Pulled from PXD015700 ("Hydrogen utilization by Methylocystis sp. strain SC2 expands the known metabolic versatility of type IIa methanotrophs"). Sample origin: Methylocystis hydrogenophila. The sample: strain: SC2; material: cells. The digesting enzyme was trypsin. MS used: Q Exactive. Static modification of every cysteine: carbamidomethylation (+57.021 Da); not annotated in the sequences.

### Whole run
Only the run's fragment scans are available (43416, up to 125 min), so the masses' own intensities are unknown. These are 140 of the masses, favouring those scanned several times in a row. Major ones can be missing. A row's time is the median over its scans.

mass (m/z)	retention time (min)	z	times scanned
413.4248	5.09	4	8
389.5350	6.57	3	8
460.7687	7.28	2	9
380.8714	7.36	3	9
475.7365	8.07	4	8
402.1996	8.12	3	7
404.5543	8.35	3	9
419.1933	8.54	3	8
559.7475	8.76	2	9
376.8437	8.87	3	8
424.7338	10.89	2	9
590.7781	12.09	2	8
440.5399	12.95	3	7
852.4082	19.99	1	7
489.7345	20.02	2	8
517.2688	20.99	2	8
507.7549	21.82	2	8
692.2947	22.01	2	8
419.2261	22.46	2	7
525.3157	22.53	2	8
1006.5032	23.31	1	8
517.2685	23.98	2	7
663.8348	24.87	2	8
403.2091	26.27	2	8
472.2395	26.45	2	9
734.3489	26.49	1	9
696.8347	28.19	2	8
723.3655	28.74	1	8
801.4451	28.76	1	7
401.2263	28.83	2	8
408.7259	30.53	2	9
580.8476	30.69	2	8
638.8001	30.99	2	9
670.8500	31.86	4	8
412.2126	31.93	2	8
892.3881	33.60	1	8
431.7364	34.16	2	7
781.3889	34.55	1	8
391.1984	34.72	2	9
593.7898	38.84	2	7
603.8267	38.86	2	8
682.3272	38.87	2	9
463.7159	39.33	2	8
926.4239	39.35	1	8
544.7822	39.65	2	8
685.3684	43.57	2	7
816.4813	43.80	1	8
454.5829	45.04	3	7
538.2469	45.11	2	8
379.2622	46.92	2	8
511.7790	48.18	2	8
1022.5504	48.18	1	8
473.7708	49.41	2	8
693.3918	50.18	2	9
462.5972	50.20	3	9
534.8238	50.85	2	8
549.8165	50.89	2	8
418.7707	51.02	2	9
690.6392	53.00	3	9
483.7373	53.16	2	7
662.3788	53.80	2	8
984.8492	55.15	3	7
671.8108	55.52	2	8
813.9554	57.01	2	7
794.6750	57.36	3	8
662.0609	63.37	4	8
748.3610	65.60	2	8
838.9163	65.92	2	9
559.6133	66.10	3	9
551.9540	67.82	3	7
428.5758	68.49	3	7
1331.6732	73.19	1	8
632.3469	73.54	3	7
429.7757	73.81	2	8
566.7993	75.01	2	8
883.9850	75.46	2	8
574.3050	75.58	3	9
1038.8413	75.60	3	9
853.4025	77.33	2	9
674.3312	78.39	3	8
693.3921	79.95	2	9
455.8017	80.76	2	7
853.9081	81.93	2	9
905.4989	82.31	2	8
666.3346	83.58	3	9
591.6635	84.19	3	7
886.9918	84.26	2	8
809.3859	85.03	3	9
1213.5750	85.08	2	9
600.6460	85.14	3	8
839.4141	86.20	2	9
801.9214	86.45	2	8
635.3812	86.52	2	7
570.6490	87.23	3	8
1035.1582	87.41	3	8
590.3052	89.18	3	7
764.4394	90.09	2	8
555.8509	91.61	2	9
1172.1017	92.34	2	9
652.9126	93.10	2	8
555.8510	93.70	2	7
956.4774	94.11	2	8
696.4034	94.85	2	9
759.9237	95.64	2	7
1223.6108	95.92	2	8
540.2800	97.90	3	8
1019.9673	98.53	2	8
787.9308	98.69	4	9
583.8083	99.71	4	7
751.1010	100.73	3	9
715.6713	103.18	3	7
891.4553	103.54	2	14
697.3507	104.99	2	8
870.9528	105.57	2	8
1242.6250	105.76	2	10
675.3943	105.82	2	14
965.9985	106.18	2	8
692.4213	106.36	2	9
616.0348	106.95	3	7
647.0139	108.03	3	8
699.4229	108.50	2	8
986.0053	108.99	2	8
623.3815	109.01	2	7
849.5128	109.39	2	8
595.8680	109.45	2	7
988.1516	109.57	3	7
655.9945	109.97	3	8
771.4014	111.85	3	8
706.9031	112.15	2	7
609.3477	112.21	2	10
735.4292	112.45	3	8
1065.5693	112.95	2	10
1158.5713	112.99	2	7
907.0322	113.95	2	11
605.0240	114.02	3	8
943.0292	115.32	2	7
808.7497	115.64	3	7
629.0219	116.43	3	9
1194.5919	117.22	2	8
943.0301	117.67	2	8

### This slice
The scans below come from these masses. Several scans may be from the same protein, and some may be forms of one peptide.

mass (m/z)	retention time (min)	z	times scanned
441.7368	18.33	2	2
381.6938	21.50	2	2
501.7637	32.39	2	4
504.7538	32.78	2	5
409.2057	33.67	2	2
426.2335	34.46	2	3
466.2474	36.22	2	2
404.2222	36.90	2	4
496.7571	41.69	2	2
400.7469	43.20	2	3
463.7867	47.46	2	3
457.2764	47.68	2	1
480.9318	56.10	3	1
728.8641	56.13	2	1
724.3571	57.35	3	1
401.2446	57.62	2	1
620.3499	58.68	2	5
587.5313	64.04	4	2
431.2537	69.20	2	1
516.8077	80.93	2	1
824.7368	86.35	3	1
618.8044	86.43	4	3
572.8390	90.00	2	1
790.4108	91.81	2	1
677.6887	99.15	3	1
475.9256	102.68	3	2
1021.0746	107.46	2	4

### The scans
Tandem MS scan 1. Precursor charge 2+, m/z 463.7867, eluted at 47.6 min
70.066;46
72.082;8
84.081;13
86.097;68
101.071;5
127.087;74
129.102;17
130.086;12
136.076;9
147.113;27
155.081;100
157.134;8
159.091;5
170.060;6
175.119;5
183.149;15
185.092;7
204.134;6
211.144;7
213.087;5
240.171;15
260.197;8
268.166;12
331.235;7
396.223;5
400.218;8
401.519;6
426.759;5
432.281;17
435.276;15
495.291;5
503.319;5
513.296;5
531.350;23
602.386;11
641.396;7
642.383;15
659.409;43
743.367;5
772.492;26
Peak labels:
147.113: y1 +K
260.197: y2 +I
331.235: y3 +A
432.281: y4 +T
531.350: y5 +V
659.409: y6 +Q
772.492: y7 +I
435.276: y8(2+) +P
155.081: b2 +GP
268.166: b3 +I
396.223: b4 +Q
495.291: b5 +V
129.102: y1-H2O
130.086: y1-NH3
641.396: y6-H2O
642.383: y6-NH3
426.759: y8-NH3(2+)
127.087: a2
240.171: a3
183.149: internal PI-CO
211.144: internal PI
400.218: internal QVTA
70.066: imm(P)
72.082: imm(V)
84.081: imm(K-NH3)
86.097: imm(L/I)
101.071: imm(Q)
Top hit: GPIQVTAIK, high, 99%
Protein: Glyceraldehyde-3-phosphate dehydrogenase (gap, A0A3G8M9H6, Methylocystis rosea)

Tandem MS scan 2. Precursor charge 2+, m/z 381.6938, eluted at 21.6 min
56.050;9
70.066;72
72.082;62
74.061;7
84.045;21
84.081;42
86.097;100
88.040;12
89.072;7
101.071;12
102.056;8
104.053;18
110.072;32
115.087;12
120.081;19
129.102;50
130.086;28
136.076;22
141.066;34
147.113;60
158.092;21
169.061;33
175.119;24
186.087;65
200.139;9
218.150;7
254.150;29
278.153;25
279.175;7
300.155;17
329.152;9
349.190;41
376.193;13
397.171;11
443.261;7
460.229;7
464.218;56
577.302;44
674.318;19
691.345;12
Peak labels:
147.113: y1 +K
278.153: y2 +M
349.190: y3 +A
464.218: y4 +D
577.302: y5 +I
691.345: y6 +N
186.087: b2 +AN
129.102: y1-H2O
130.086: y1-NH3
674.318: y6-NH3
169.061: b2-NH3
397.171: b4-NH3
158.092: a2
300.155: internal IDA
84.081: imm(K-NH3)
86.097: imm(L/I)
88.040: imm(D)
104.053: imm(M)
Top hit: ANIDAMK, high, 99%
Protein: S-methyl-5'-thioadenosine phosphorylase (mtnP, A0A3G8M640, Methylocystis rosea)

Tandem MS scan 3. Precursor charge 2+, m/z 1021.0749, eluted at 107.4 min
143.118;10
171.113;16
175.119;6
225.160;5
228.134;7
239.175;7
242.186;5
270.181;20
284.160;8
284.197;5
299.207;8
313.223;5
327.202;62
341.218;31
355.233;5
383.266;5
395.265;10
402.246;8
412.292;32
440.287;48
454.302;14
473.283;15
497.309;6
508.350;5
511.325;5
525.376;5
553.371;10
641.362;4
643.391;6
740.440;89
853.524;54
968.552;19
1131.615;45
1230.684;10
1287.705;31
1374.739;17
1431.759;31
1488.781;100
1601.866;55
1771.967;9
Peak labels:
175.119: y1 +R
402.246: y3 +NI
473.283: y4 +A
643.391: y6 +GL
740.440: y7 +P
853.524: y8 +L
968.552: y9 +D
1131.615: y10 +Y
1230.684: y11 +V
1287.705: y12 +G
1374.739: y13 +S
1431.759: y14 +G
1488.781: y15 +G
1601.866: y16 +I
1771.967: y18 +GI
171.113: b2 +AV
270.181: b3 +V
327.202: b4 +G
440.287: b5 +I
553.371: b6 +I
143.118: a2
242.186: a3
299.207: a4
412.292: a5
525.376: a6
228.134: internal NI
284.197: internal GII
341.218: internal GIIG
383.266: internal VGII
Top hit: AVVGIIGGSGVYDLPGLANIR, high, 99%
Protein: S-methyl-5'-thioadenosine phosphorylase (mtnP, A0A3G8M640, Methylocystis rosea)

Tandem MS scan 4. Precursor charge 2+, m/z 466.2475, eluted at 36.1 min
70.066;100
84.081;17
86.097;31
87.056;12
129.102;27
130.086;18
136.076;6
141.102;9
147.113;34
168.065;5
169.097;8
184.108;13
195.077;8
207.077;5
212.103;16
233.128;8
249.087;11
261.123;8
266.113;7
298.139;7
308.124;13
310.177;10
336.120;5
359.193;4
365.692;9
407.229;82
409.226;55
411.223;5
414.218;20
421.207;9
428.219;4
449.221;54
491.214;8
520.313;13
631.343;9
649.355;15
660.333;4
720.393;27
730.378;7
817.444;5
Peak labels:
147.113: y1 +K
310.177: y2 +Y
407.229: y3 +P
520.313: y4 +L
649.355: y5 +E
720.393: y6 +A
817.444: y7 +P
409.226: y7(2+)
212.103: b2 +NP
129.102: y1-H2O
130.086: y1-NH3
631.343: y5-H2O
195.077: b2-NH3
266.113: b3-NH3
87.056: a1
184.108: a2
141.102: internal PA-CO
169.097: internal PA
233.128: internal PY-CO
261.123: internal PY
298.139: internal PAE
411.223: internal PAEL
70.066: imm(P)
84.081: imm(K-NH3)
86.097: imm(L/I)
136.076: imm(Y)
Top hit: NPAELPYK, high, 99%
Protein: Glyceraldehyde-3-phosphate dehydrogenase (gap, A0A3G8M9H6, Methylocystis rosea)

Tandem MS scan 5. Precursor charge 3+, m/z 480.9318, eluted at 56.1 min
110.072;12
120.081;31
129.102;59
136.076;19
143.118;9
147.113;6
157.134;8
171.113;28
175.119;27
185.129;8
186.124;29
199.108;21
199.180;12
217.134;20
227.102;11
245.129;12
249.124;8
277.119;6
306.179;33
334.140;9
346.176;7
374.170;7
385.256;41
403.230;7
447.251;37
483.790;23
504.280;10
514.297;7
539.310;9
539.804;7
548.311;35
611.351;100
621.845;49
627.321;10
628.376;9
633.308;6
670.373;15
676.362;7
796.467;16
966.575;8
Peak labels:
175.119: y1 +R
385.256: y3 +PL
514.297: y4 +E
611.351: y5 +P
306.179: y5(2+)
796.467: y7 +GK
966.575: y9 +GL
483.790: y9(2+)
548.311: y10(2+) +E
621.845: y11(2+) +F
670.373: y12(2+) +P
447.251: y12(3+)
199.108: b2 +TP
346.176: b3 +F
539.310: y10-H2O(2+)
539.804: y10-NH3(2+)
171.113: a2
186.124: internal GK
217.134: internal PF-CO
227.102: internal PE
245.129: internal PF
249.124: internal FE-CO
277.119: internal FE
334.140: internal FEG
374.170: internal PFE
120.081: imm(F)
Top hit: TPFEGLGKPEPLR, high, 99%
Protein: Putative mRNA interferase YoeB (EHO51_10450, A0A3G8M7N6, Methylocystis rosea)

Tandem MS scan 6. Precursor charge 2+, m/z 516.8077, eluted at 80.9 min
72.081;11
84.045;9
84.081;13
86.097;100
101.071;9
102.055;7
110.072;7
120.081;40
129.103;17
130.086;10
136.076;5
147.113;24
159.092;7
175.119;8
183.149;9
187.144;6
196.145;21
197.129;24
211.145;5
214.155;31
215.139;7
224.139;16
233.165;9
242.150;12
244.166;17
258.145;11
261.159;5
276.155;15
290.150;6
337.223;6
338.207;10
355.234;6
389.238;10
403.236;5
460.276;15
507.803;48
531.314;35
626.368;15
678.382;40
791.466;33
Peak labels:
147.113: y1 +K
276.155: y2 +E
389.238: y3 +L
460.276: y4 +A
531.314: y5 +A
678.382: y6 +F
791.466: y7 +L
242.150: b2 +QL
355.234: b3 +L
129.103: y1-H2O
130.086: y1-NH3
258.145: y2-H2O
224.139: b2-H2O
337.223: b3-H2O
338.207: b3-NH3
626.368: b6-H2O
101.071: a1
214.155: a2
507.803: parent-H2O(2+)
233.165: internal LF-CO
261.159: internal LF
290.150: internal FAA
403.236: internal LFAA
84.045: imm(E-H2O)
84.081: imm(K-NH3)
86.097: imm(L/I)
102.055: imm(E)
120.081: imm(F)
Top hit: QLLFAALEK, high, 99%
Protein: ABC transporter ATP-binding protein/permease (EHO51_00015, A0A3G8M9E7, Methylocystis rosea)

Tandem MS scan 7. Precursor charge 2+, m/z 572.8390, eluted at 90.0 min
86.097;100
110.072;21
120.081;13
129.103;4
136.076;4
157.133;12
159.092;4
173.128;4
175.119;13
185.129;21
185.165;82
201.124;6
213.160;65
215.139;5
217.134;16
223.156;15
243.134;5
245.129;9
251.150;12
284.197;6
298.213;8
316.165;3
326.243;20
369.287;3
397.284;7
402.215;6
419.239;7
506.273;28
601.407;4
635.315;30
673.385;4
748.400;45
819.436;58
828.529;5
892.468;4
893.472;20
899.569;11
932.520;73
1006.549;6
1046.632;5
Peak labels:
175.119: y1 +R
419.239: y3 +PF
506.273: y4 +S
635.315: y5 +E
748.400: y6 +L
819.436: y7 +A
932.520: y8 +L
213.160: b2 +LV
326.243: b3 +L
397.284: b4 +A
402.215: y3-NH3
185.165: a2
369.287: a4
157.133: internal LA-CO
185.129: internal LA
215.139: internal LE-CO
217.134: internal PF-CO
243.134: internal LE
245.129: internal PF
284.197: internal VLA
298.213: internal LAL
86.097: imm(L/I)
120.081: imm(F)
Top hit: LVLALESPFR, high, 99%
Protein: Helix-turn-helix transcriptional regulator (F7D13_15545, A0ABX6EMU9, Methylocystis rosea)

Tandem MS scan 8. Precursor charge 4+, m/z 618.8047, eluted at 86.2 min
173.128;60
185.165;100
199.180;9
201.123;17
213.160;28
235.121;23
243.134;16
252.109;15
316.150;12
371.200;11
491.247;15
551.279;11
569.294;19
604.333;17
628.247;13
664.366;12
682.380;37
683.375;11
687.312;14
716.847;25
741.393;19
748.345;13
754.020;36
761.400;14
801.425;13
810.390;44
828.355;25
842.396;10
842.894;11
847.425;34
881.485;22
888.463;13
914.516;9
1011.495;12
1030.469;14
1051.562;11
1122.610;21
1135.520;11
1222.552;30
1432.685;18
Peak labels:
491.247: y4
604.333: y5 +L
741.393: y6 +H
371.200: y6(2+)
888.463: y7 +F
1135.520: y9 +SC
1222.552: y10 +S
1432.685: y12 +PL
716.847: y12(2+)
842.396: y14(2+) +HN
1030.469: y17(2+) +DFN
687.312: y17(3+)
754.020: y19(3+) +SI
213.160: b2 +LV
569.294: b10(2+)
185.165: a2
173.128: internal SI-CO
201.123: internal SI
252.109: internal NH
316.150: internal SID
842.894: y14(2+) M+1
Top hit: LVSIDFNHNPLSSCFHLDQTK, high, 99%
Protein: Glyceraldehyde-3-phosphate dehydrogenase (gap, A0A3G8M9H6, Methylocystis rosea)

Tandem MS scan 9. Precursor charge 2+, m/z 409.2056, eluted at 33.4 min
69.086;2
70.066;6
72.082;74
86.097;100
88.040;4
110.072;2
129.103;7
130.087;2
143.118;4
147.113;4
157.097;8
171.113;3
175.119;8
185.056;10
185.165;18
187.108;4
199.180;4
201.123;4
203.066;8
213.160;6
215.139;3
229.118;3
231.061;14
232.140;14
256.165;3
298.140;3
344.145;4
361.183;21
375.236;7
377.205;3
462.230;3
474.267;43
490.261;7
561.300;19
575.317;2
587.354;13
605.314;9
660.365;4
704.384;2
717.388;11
Peak labels: nothing assigned
Top hit: not identified

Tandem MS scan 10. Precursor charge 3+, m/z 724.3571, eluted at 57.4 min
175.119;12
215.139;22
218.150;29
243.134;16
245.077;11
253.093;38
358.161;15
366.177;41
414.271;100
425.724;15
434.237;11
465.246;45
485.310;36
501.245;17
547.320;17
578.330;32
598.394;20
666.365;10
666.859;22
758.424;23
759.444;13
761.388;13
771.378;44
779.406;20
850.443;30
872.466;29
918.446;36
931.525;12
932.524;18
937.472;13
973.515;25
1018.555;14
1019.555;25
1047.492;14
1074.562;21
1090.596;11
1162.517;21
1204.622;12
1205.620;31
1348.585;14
Peak labels:
218.150: y2 +AK
414.271: y4 +PV
485.310: y5 +A
598.394: y6 +L
758.424: y7 +C
872.466: y8 +N
973.515: y9 +T
1074.562: y10 +T
253.093: b2 +DH
366.177: b3 +L
465.246: b4 +V
578.330: b5 +I
779.406: b7 +SN
850.443: b8 +A
425.724: b8(2+)
937.472: b9 +S
761.388: b7-H2O
Top hit: DHLVISNASCTTNCLAPVAK, high, 99%
Protein: Glyceraldehyde-3-phosphate dehydrogenase (gap, A0A3G8M9H6, Methylocystis rosea)
Another precursor seems to contribute: VGEDEFGNVYYR [z=2] - y1 175.119, y3 501.245, y6 771.378, y7 918.446, y8 1047.492, y9 1162.517, y11 1348.585

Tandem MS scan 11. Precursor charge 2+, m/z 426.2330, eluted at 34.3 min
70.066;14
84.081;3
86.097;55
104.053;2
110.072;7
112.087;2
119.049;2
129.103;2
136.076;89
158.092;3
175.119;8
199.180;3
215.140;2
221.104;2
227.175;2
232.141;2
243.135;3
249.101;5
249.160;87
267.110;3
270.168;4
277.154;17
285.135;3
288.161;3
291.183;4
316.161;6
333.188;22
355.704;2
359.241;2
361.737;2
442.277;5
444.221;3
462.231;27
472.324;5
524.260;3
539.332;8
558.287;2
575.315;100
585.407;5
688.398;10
Peak labels:
175.119: y1 +R
232.141: y2 +G
333.188: y3 +T
462.231: y4 +E
575.315: y5 +I
288.161: y5(2+)
688.398: y6 +I
277.154: b2 +YI
158.092: y1-NH3
316.161: y3-NH3
444.221: y4-H2O
558.287: y5-NH3
249.160: a2
199.180: internal II-CO
215.140: internal IE-CO
227.175: internal II
243.135: internal IE
86.097: imm(L/I)
112.087: imm(R-NH3)
136.076: imm(Y)
Top hit: YIIETGR, high, 99%
Protein: Glyceraldehyde-3-phosphate dehydrogenase (gap, A0A3G8M9H6, Methylocystis rosea)

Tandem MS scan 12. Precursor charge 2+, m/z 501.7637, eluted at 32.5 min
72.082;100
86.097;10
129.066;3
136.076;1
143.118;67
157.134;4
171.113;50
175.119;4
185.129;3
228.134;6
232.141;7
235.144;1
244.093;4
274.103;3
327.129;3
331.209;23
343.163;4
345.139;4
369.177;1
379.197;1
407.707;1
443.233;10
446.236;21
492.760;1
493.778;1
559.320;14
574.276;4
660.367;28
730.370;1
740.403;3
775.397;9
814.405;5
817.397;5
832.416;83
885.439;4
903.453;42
Peak labels:
175.119: y1 +R
232.141: y2 +G
331.209: y3 +V
446.236: y4 +D
559.320: y5 +I
660.367: y6 +T
775.397: y7 +D
832.416: y8 +G
903.453: y9 +A
171.113: b2 +VA
228.134: b3 +G
343.163: b4 +D
379.197: y7-H2O(2+)
814.405: y8-H2O
407.707: y8-H2O(2+)
885.439: y9-H2O
143.118: a2
492.760: parent-H2O(2+)
129.066: internal AG
244.093: internal AGD
274.103: internal GDT
345.139: internal AGDT
72.082: imm(V)
86.097: imm(L/I)
Top hit: VAGDTIDVGR, high, 99%
Protein: Glyceraldehyde-3-phosphate dehydrogenase (gap, A0A3G8M9H6, Methylocystis rosea) (or a close relative)

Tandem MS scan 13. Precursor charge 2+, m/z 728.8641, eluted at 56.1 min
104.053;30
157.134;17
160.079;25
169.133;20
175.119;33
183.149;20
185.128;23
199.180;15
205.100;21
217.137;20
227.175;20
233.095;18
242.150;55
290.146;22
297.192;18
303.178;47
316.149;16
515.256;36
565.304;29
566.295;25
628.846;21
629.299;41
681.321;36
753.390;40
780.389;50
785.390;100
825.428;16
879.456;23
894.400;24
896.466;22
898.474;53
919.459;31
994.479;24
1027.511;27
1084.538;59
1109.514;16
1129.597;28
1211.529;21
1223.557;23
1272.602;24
Peak labels:
175.119: y1 +R
303.178: y2 +Q
515.256: y4 +PD
629.299: y5 +N
785.390: y7 +GV
898.474: y8 +I
1027.511: y9 +E
1084.538: y10 +G
1272.602: y12 +GM
185.128: b2 +IA
242.150: b3 +G
157.134: a2
104.053: imm(M)
Top hit: IAGMGEIGVNPDQR, high, 99%
Protein: ABC transporter ATP-binding protein/permease (EHO51_00015, A0A3G8M9E7, Methylocystis rosea)

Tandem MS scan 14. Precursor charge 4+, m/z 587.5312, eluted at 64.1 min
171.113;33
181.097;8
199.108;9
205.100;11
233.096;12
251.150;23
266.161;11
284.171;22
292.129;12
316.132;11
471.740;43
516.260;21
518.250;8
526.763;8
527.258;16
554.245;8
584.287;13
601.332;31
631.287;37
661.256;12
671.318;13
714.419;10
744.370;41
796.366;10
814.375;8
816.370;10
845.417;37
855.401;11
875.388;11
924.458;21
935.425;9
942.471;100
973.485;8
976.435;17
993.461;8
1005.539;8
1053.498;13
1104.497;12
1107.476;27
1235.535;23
Peak labels:
284.171: y2 +HK
516.260: y4 +TM
631.287: y5 +D
744.370: y6 +L
845.417: y7 +T
942.471: y8 +P
471.740: y8(2+)
171.113: b2 +GI
266.161: y2-H2O
924.458: y8-H2O
1053.498: y9-NH3
526.763: y9-H2O(2+)
527.258: y9-NH3(2+)
181.097: internal PT-H2O
199.108: internal PT
205.100: internal MT-CO
233.096: internal MT
251.150: internal IH
Top hit: GIMTTIHSYTGDQPTLDTMHK, fairly high, 90%
Protein: Glyceraldehyde-3-phosphate dehydrogenase (gap, A0A3G8M9H6, Methylocystis rosea)

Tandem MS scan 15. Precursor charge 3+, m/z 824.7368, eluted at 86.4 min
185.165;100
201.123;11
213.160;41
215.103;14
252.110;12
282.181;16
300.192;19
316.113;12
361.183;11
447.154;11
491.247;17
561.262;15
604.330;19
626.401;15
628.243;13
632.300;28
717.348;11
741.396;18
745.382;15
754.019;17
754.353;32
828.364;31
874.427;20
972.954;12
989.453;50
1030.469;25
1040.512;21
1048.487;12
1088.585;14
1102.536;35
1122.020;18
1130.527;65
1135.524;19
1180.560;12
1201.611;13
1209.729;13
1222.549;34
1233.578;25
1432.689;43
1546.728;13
Same neutral mass as scan 8, in a different charge state and at about the same time. Recurring here: scan 8's y4, y5, y6, y9, y10, y12, y17(2+) and y19(3+).
Peak labels:
491.247: y4
604.330: y5 +L
741.396: y6 +H
1048.487: y8 +CF
1135.524: y9 +S
1222.549: y10 +S
1432.689: y12 +PL
1546.728: y13 +N
972.954: y16(2+) +FNH
1030.469: y17(2+) +D
1130.527: y19(2+) +SI
754.019: y19(3+)
213.160: b2 +LV
300.192: b3 +S
1040.512: b9
1122.020: y19-NH3(2+)
282.181: b3-H2O
185.165: a2
201.123: internal SI
252.110: internal NH
754.353: y19(3+) M+1
Top hit: LVSIDFNHNPLSSCFHLDQTK, high, 99%
Protein: Glyceraldehyde-3-phosphate dehydrogenase (gap, A0A3G8M9H6, Methylocystis rosea)
Another precursor seems to contribute: VDAEMLDEIAAEARD [z=2] - b2 215.103, y3 361.183, y5 561.262, y6 632.300, y7 745.382, y8 874.427, y9 989.453, y10 1102.536, y11 1233.578

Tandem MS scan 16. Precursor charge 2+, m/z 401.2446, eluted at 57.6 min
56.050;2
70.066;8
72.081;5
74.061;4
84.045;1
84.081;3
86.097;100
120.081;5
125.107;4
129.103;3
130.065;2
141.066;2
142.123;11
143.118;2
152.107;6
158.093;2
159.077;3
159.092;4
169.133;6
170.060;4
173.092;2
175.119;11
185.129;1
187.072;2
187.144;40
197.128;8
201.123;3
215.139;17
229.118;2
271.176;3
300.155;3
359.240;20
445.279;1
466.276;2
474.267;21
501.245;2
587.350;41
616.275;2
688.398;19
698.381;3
Peak labels:
175.119: y1 +R
359.240: y3 +AL
474.267: y4 +D
587.350: y5 +L
688.398: y6 +T
215.139: b2 +LT
158.093: y1-NH3
271.176: y2-NH3
197.128: b2-H2O
187.144: a2
159.077: internal DA-CO
185.129: internal AL
187.072: internal DA
201.123: internal LD-CO
229.118: internal LD
300.155: internal LDA
74.061: imm(T)
86.097: imm(L/I)
Top hit: LTLDALR, fairly high, 90%
Protein: ABC transporter ATP-binding protein/permease (EHO51_00015, A0A3G8M9E7, Methylocystis rosea)

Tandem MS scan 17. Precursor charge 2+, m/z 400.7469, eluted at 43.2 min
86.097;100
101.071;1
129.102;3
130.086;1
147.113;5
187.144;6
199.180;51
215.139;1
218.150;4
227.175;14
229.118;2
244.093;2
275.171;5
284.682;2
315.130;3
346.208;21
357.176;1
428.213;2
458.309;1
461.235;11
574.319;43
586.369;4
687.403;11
Peak labels:
147.113: y1 +K
218.150: y2 +A
275.171: y3 +G
346.208: y4 +A
461.235: y5 +D
574.319: y6 +L
687.403: y7 +L
227.175: b2 +LL
129.102: y1-H2O
130.086: y1-NH3
199.180: a2
229.118: internal LD
244.093: internal DAG
315.130: internal DAGA
357.176: internal LDAG
86.097: imm(L/I)
Top hit: LLLDAGAK, low, 50% / LLIDAGAK, low, 50%
Protein: Glyceraldehyde-3-phosphate dehydrogenase (gap, A0A3G8M9H6, Methylocystis rosea)

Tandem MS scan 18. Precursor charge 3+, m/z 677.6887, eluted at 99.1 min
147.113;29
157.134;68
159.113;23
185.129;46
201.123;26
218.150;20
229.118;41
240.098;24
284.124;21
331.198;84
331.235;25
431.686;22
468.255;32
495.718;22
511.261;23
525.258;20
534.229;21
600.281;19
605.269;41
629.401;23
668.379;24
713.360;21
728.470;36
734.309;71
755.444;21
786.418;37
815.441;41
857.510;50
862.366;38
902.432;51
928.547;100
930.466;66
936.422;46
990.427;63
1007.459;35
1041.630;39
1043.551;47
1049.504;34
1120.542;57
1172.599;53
Peak labels: nothing assigned
Top hit: no peptide assigned

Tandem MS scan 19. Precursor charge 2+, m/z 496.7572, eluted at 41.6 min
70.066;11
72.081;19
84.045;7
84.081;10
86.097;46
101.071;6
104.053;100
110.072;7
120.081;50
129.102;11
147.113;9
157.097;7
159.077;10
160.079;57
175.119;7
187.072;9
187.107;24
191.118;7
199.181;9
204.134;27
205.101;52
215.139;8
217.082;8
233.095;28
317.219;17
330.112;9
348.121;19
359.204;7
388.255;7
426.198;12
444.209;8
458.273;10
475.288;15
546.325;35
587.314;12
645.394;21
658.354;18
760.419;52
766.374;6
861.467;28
Peak labels:
147.113: y1 +K
204.134: y2 +G
317.219: y3 +I
388.255: y4 +A
475.288: y5 +S
546.325: y6 +A
645.394: y7 +V
760.419: y8 +D
861.467: y9 +T
233.095: b2 +MT
348.121: b3 +D
129.102: y1-H2O
187.107: y2-NH3
330.112: b3-H2O
205.101: a2
159.077: internal AS
217.082: internal TD
72.081: imm(V)
84.081: imm(K-NH3)
86.097: imm(L/I)
104.053: imm(M)
Top hit: MTDVASAIGK, high, 99%
Protein: Glyceraldehyde-3-phosphate dehydrogenase (gap, A0A3G8M9H6, Methylocystis rosea)

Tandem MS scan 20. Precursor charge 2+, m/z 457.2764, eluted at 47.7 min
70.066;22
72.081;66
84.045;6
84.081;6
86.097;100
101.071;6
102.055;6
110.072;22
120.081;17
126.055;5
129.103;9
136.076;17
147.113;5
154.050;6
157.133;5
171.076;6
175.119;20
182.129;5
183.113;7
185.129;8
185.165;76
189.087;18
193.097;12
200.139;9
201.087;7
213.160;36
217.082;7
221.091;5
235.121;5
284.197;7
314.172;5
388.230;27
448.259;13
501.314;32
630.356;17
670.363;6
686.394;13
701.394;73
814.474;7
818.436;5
Peak labels:
175.119: y1 +R
388.230: y4 +GVG
501.314: y5 +I
630.356: y6 +E
701.394: y7 +A
814.474: y8 +L
213.160: b2 +VL
284.197: b3 +A
185.165: a2
157.133: internal LA-CO
185.129: internal LA
201.087: internal AE
314.172: internal LAE
72.081: imm(V)
84.045: imm(E-H2O)
86.097: imm(L/I)
102.055: imm(E)
Top hit: VLAEIGVGR, high, 99%
Protein: Helix-turn-helix transcriptional regulator (F7D13_15545, A0ABX6EMU9, Methylocystis rosea)

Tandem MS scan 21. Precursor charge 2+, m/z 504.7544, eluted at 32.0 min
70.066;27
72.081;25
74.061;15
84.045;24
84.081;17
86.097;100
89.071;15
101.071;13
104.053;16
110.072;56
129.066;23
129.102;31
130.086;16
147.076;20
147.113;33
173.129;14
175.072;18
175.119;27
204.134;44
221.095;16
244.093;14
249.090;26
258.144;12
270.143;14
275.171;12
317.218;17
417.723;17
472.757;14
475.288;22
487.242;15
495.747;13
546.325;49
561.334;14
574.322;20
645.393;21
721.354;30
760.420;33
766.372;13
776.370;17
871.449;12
Against scan 19, this peptide measures about 15.99 Da heavier. Recurring here: that scan's y1, y2, y3, y5, y6, y7 and y8. Shifted by that mass: that scan's b2 to 249.090.
Peak labels:
147.113: y1 +K
204.134: y2 +G
317.218: y3 +I
475.288: y5 +SA
546.325: y6 +A
645.393: y7 +V
760.420: y8 +D
249.090: b2 +M[+15.9949]T
129.102: y1-H2O
130.086: y1-NH3
221.095: a2
472.757: parent-CH4SO(2+)
495.747: parent-H2O(2+)
258.144: internal VAS
72.081: imm(V)
74.061: imm(T)
84.081: imm(K-NH3)
86.097: imm(L/I)
104.053: imm(M)
Top hit: M[+15.9949]TDVASAIGK, high, 99%
Protein: Glyceraldehyde-3-phosphate dehydrogenase (gap, A0A3G8M9H6, Methylocystis rosea)

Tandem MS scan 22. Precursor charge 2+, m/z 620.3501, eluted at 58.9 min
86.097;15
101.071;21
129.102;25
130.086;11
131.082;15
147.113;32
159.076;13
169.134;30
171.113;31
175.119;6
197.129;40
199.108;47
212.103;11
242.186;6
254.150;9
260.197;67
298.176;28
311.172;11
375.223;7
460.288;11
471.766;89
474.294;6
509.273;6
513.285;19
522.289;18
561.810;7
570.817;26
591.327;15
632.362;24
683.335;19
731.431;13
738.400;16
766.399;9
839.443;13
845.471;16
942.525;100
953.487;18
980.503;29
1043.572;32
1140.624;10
Peak labels:
147.113: y1 +K
260.197: y2 +L
375.223: y3 +D
474.294: y4 +V
632.362: y6 +SA
731.431: y7 +V
845.471: y8 +N
942.525: y9 +P
471.766: y9(2+)
1043.572: y10 +T
522.289: y10(2+)
1140.624: y11 +P
570.817: y11(2+)
197.129: b2 +VP
298.176: b3 +T
509.273: b5 +PN
980.503: b10
129.102: y1-H2O
130.086: y1-NH3
242.186: y2-H2O
513.285: y10-H2O(2+)
561.810: y11-H2O(2+)
169.134: a2
131.082: internal SA-CO
159.076: internal SA
171.113: internal AV
199.108: internal PT
212.103: internal PN
311.172: internal PNV
86.097: imm(L/I)
Top hit: VPTPNVSAVDLK, high, 99%
Protein: Glyceraldehyde-3-phosphate dehydrogenase (gap, A0A3G8M9H6, Methylocystis rosea)

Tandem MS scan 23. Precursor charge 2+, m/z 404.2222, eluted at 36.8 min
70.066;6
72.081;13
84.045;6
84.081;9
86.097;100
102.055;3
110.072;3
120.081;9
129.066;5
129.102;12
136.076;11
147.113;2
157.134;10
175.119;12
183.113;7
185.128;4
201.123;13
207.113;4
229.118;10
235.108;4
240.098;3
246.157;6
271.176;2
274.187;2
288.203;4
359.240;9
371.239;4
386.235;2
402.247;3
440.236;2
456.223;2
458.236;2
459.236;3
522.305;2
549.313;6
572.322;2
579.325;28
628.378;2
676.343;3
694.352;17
Peak labels:
175.119: y1 +R
288.203: y2 +I
359.240: y3 +A
522.305: y4 +Y
579.325: y5 +G
694.352: y6 +D
229.118: b2 +LD
271.176: y2-NH3
676.343: y6-H2O
201.123: a2
157.134: internal AI-CO
185.128: internal AI
207.113: internal YA-CO
235.108: internal YA
86.097: imm(L/I)
136.076: imm(Y)
Top hit: LDGYAIR, high, 99%
Protein: Glyceraldehyde-3-phosphate dehydrogenase (gap, A0A3G8M9H6, Methylocystis rosea)

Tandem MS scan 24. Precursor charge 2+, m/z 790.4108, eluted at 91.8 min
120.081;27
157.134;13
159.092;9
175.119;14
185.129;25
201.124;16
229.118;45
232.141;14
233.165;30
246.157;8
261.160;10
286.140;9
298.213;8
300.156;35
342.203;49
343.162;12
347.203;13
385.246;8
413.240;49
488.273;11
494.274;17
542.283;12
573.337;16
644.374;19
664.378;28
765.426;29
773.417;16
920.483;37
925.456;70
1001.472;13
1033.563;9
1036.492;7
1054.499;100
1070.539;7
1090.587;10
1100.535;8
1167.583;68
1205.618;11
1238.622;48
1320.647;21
Peak labels:
175.119: y1 +R
246.157: y2 +A
347.203: y3 +T
494.274: y4 +F
664.378: y6 +GL
765.426: y7 +T
925.456: y8 +C
1054.499: y9 +E
1167.583: y10 +L
1238.622: y11 +A
229.118: b2 +ID
342.203: b3 +I
413.240: b4 +A
1036.492: y9-H2O
201.124: a2
385.246: a4
157.134: internal IA-CO
185.129: internal IA
233.165: internal LF-CO
261.160: internal LF
298.213: internal IAL
300.156: internal DIA
120.081: imm(F)
Top hit: IDIALECTGLFTAR, high, 99%
Protein: Glyceraldehyde-3-phosphate dehydrogenase (gap, A0A3G8M9H6, Methylocystis rosea)

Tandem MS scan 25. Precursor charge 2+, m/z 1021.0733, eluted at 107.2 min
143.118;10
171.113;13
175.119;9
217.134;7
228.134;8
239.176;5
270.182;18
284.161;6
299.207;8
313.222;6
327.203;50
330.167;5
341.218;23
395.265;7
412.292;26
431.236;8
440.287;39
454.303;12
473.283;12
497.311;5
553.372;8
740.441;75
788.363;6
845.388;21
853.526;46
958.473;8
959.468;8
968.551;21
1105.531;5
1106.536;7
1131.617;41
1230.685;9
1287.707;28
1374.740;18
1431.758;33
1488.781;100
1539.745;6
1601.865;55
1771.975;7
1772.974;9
Same precursor as scan 3 and at about the same time. Shared peaks include scan 3's y10, y11, y12, y13, y14, y15, y16 and y18.
Peak labels:
175.119: y1 +R
473.283: y4 +ANI
740.441: y7 +PGL
853.526: y8 +L
968.551: y9 +D
1131.617: y10 +Y
1230.685: y11 +V
1287.707: y12 +G
1374.740: y13 +S
1431.758: y14 +G
1488.781: y15 +G
1601.865: y16 +I
1771.975: y18 +GI
171.113: b2 +AV
270.182: b3 +V
327.203: b4 +G
440.287: b5 +I
553.372: b6 +I
143.118: a2
299.207: a4
412.292: a5
228.134: internal NI
341.218: internal GIIG
1772.974: y18 M+1
Top hit: AVVGIIGGSGVYDLPGLANIR, high, 99%
Protein: S-methyl-5'-thioadenosine phosphorylase (mtnP, A0A3G8M640, Methylocystis rosea)

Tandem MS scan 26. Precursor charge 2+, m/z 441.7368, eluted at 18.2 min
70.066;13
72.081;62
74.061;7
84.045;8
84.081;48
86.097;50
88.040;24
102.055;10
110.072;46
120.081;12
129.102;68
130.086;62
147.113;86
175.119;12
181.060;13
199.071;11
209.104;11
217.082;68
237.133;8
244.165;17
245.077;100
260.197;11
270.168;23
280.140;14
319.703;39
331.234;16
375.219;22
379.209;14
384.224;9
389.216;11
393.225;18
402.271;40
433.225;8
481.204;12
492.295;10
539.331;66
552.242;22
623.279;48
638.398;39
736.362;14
Peak labels:
147.113: y1 +K
260.197: y2 +I
331.234: y3 +A
402.271: y4 +A
539.331: y5 +H
270.168: y5(2+)
638.398: y6 +V
319.703: y6(2+)
384.224: y7(2+) +E
245.077: b2 +DE
481.204: b4 +VH
552.242: b5 +A
623.279: b6 +A
736.362: b7 +I
129.102: y1-H2O
130.086: y1-NH3
375.219: y7-H2O(2+)
88.040: a1
217.082: a2
433.225: parent-NH3(2+)
209.104: internal HA
237.133: internal VH
280.140: internal HAA
379.209: internal VHAA
393.225: internal HAAI
72.081: imm(V)
84.045: imm(E-H2O)
84.081: imm(K-NH3)
86.097: imm(L/I)
102.055: imm(E)
110.072: imm(H)
Top hit: DEVHAAIK, high, 99%
Protein: Glyceraldehyde-3-phosphate dehydrogenase (gap, A0A3G8M9H6, Methylocystis rosea)

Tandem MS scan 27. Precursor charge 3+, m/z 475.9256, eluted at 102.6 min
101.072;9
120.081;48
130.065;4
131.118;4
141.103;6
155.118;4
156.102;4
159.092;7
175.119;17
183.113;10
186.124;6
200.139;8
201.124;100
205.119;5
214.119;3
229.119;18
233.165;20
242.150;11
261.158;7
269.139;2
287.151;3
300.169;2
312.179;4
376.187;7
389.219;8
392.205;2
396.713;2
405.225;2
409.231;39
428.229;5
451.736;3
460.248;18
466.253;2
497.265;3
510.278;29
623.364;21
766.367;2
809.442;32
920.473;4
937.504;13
Peak labels:
175.119: y1 +R
312.179: y2 +H
409.231: y3 +P
205.119: y3(2+)
510.278: y4 +T
623.364: y5 +L
809.442: y6 +W
405.225: y6(2+)
937.504: y7 +Q
229.119: b2 +DL
376.187: b3 +F
392.205: y3-NH3
396.713: y6-NH3(2+)
920.473: y7-NH3
460.248: y7-H2O(2+)
201.124: a2
233.165: internal LF-CO
242.150: internal LQ
261.158: internal LF
300.169: internal WL
389.219: internal FLQ
428.229: internal LQW
101.072: imm(Q)
120.081: imm(F)
159.092: imm(W)
Top hit: DLFLQWLTPHR, high, 99%
Protein: ABC transporter ATP-binding protein/permease (EHO51_00015, A0A3G8M9E7, Methylocystis rosea)

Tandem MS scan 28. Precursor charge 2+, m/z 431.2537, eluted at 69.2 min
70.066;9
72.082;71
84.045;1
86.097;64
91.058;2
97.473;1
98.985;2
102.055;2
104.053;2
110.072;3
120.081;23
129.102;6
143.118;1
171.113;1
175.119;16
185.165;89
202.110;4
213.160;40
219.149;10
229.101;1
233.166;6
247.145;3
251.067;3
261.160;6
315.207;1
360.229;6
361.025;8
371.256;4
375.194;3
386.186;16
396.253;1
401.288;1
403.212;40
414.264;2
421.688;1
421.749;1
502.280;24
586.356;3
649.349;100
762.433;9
Peak labels:
175.119: y1 +R
403.212: y3 +PM
502.280: y4 +V
649.349: y5 +F
762.433: y6 +L
213.160: b2 +VL
360.229: b3 +F
386.186: y3-NH3
185.165: a2
219.149: internal FV-CO
229.101: internal PM
233.166: internal LF-CO
247.145: internal FV
261.160: internal LF
70.066: imm(P)
72.082: imm(V)
86.097: imm(L/I)
104.053: imm(M)
120.081: imm(F)
Top hit: VLFVPMR, high, 99%
Protein: ABC transporter ATP-binding protein/permease (EHO51_00015, A0A3G8M9E7, Methylocystis rosea)

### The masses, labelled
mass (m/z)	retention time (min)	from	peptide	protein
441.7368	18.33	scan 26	DEVHAAIK	gap
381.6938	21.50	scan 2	ANIDAMK	mtnP
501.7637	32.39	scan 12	VAGDTIDVGR	gap (or a close relative)
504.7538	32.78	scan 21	M[+15.9949]TDVASAIGK	gap
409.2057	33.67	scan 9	unknown	-
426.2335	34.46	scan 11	YIIETGR	gap
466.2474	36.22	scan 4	NPAELPYK	gap
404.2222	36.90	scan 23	LDGYAIR	gap
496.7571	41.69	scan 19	MTDVASAIGK	gap
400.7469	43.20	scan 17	LLLDAGAK (I or L uncertain)	gap
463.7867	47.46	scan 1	GPIQVTAIK	gap
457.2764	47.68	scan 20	VLAEIGVGR	Helix-turn-helix transcriptional regulator (A0ABX6EMU9)
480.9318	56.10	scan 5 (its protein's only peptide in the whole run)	TPFEGLGKPEPLR	Putative mRNA interferase YoeB (A0A3G8M7N6) (rests on one peptide)
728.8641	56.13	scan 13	IAGMGEIGVNPDQR	ABC transporter ATP-binding protein/permease (A0A3G8M9E7)
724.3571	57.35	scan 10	DHLVISNASCTTNCLAPVAK	gap
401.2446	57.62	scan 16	LTLDALR	ABC transporter ATP-binding protein/permease (A0A3G8M9E7)
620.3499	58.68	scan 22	VPTPNVSAVDLK	gap
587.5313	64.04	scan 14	GIMTTIHSYTGDQPTLDTMHK	gap
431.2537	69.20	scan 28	VLFVPMR	ABC transporter ATP-binding protein/permease (A0A3G8M9E7)
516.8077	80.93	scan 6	QLLFAALEK	ABC transporter ATP-binding protein/permease (A0A3G8M9E7)
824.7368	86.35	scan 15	LVSIDFNHNPLSSCFHLDQTK	gap
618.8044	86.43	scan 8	LVSIDFNHNPLSSCFHLDQTK	gap
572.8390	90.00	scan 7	LVLALESPFR	Helix-turn-helix transcriptional regulator (A0ABX6EMU9)
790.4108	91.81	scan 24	IDIALECTGLFTAR	gap
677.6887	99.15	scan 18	unknown	-
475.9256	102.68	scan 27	DLFLQWLTPHR	ABC transporter ATP-binding protein/permease (A0A3G8M9E7)
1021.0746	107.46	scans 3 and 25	AVVGIIGGSGVYDLPGLANIR	mtnP

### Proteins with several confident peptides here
- Scans 1, 4, 8, 10, 11, 12, 14, 15, 17, 19, 21, 22, 23, 24 and 26: 13 peptides of Glyceraldehyde-3-phosphate dehydrogenase (gap, A0A3G8M9H6, Methylocystis rosea). These scans cover residues 20-26, 62-88, 92-105, 110-117, 144-163, 174-194, 228-246, 256-263, 281-301 and 324-333 of its 335 residues. 1 of the peptides could also come from a close relative.
- Scans 2, 3 and 25: 2 peptides of S-methyl-5'-thioadenosine phosphorylase (mtnP, A0A3G8M640, Methylocystis rosea). These scans cover residues 4-24 and 70-76 of its 294 residues.
- Scans 6, 13, 16, 27 and 28: 5 peptides of ABC transporter ATP-binding protein/permease (EHO51_00015, A0A3G8M9E7, Methylocystis rosea). These scans cover residues 24-30, 117-127, 131-144, 445-451 and 539-547 of its 603 residues.
- Scans 7 and 20: 2 peptides of Helix-turn-helix transcriptional regulator (F7D13_15545, A0ABX6EMU9, Methylocystis rosea). These scans cover residues 83-91 and 350-359 of its 386 residues.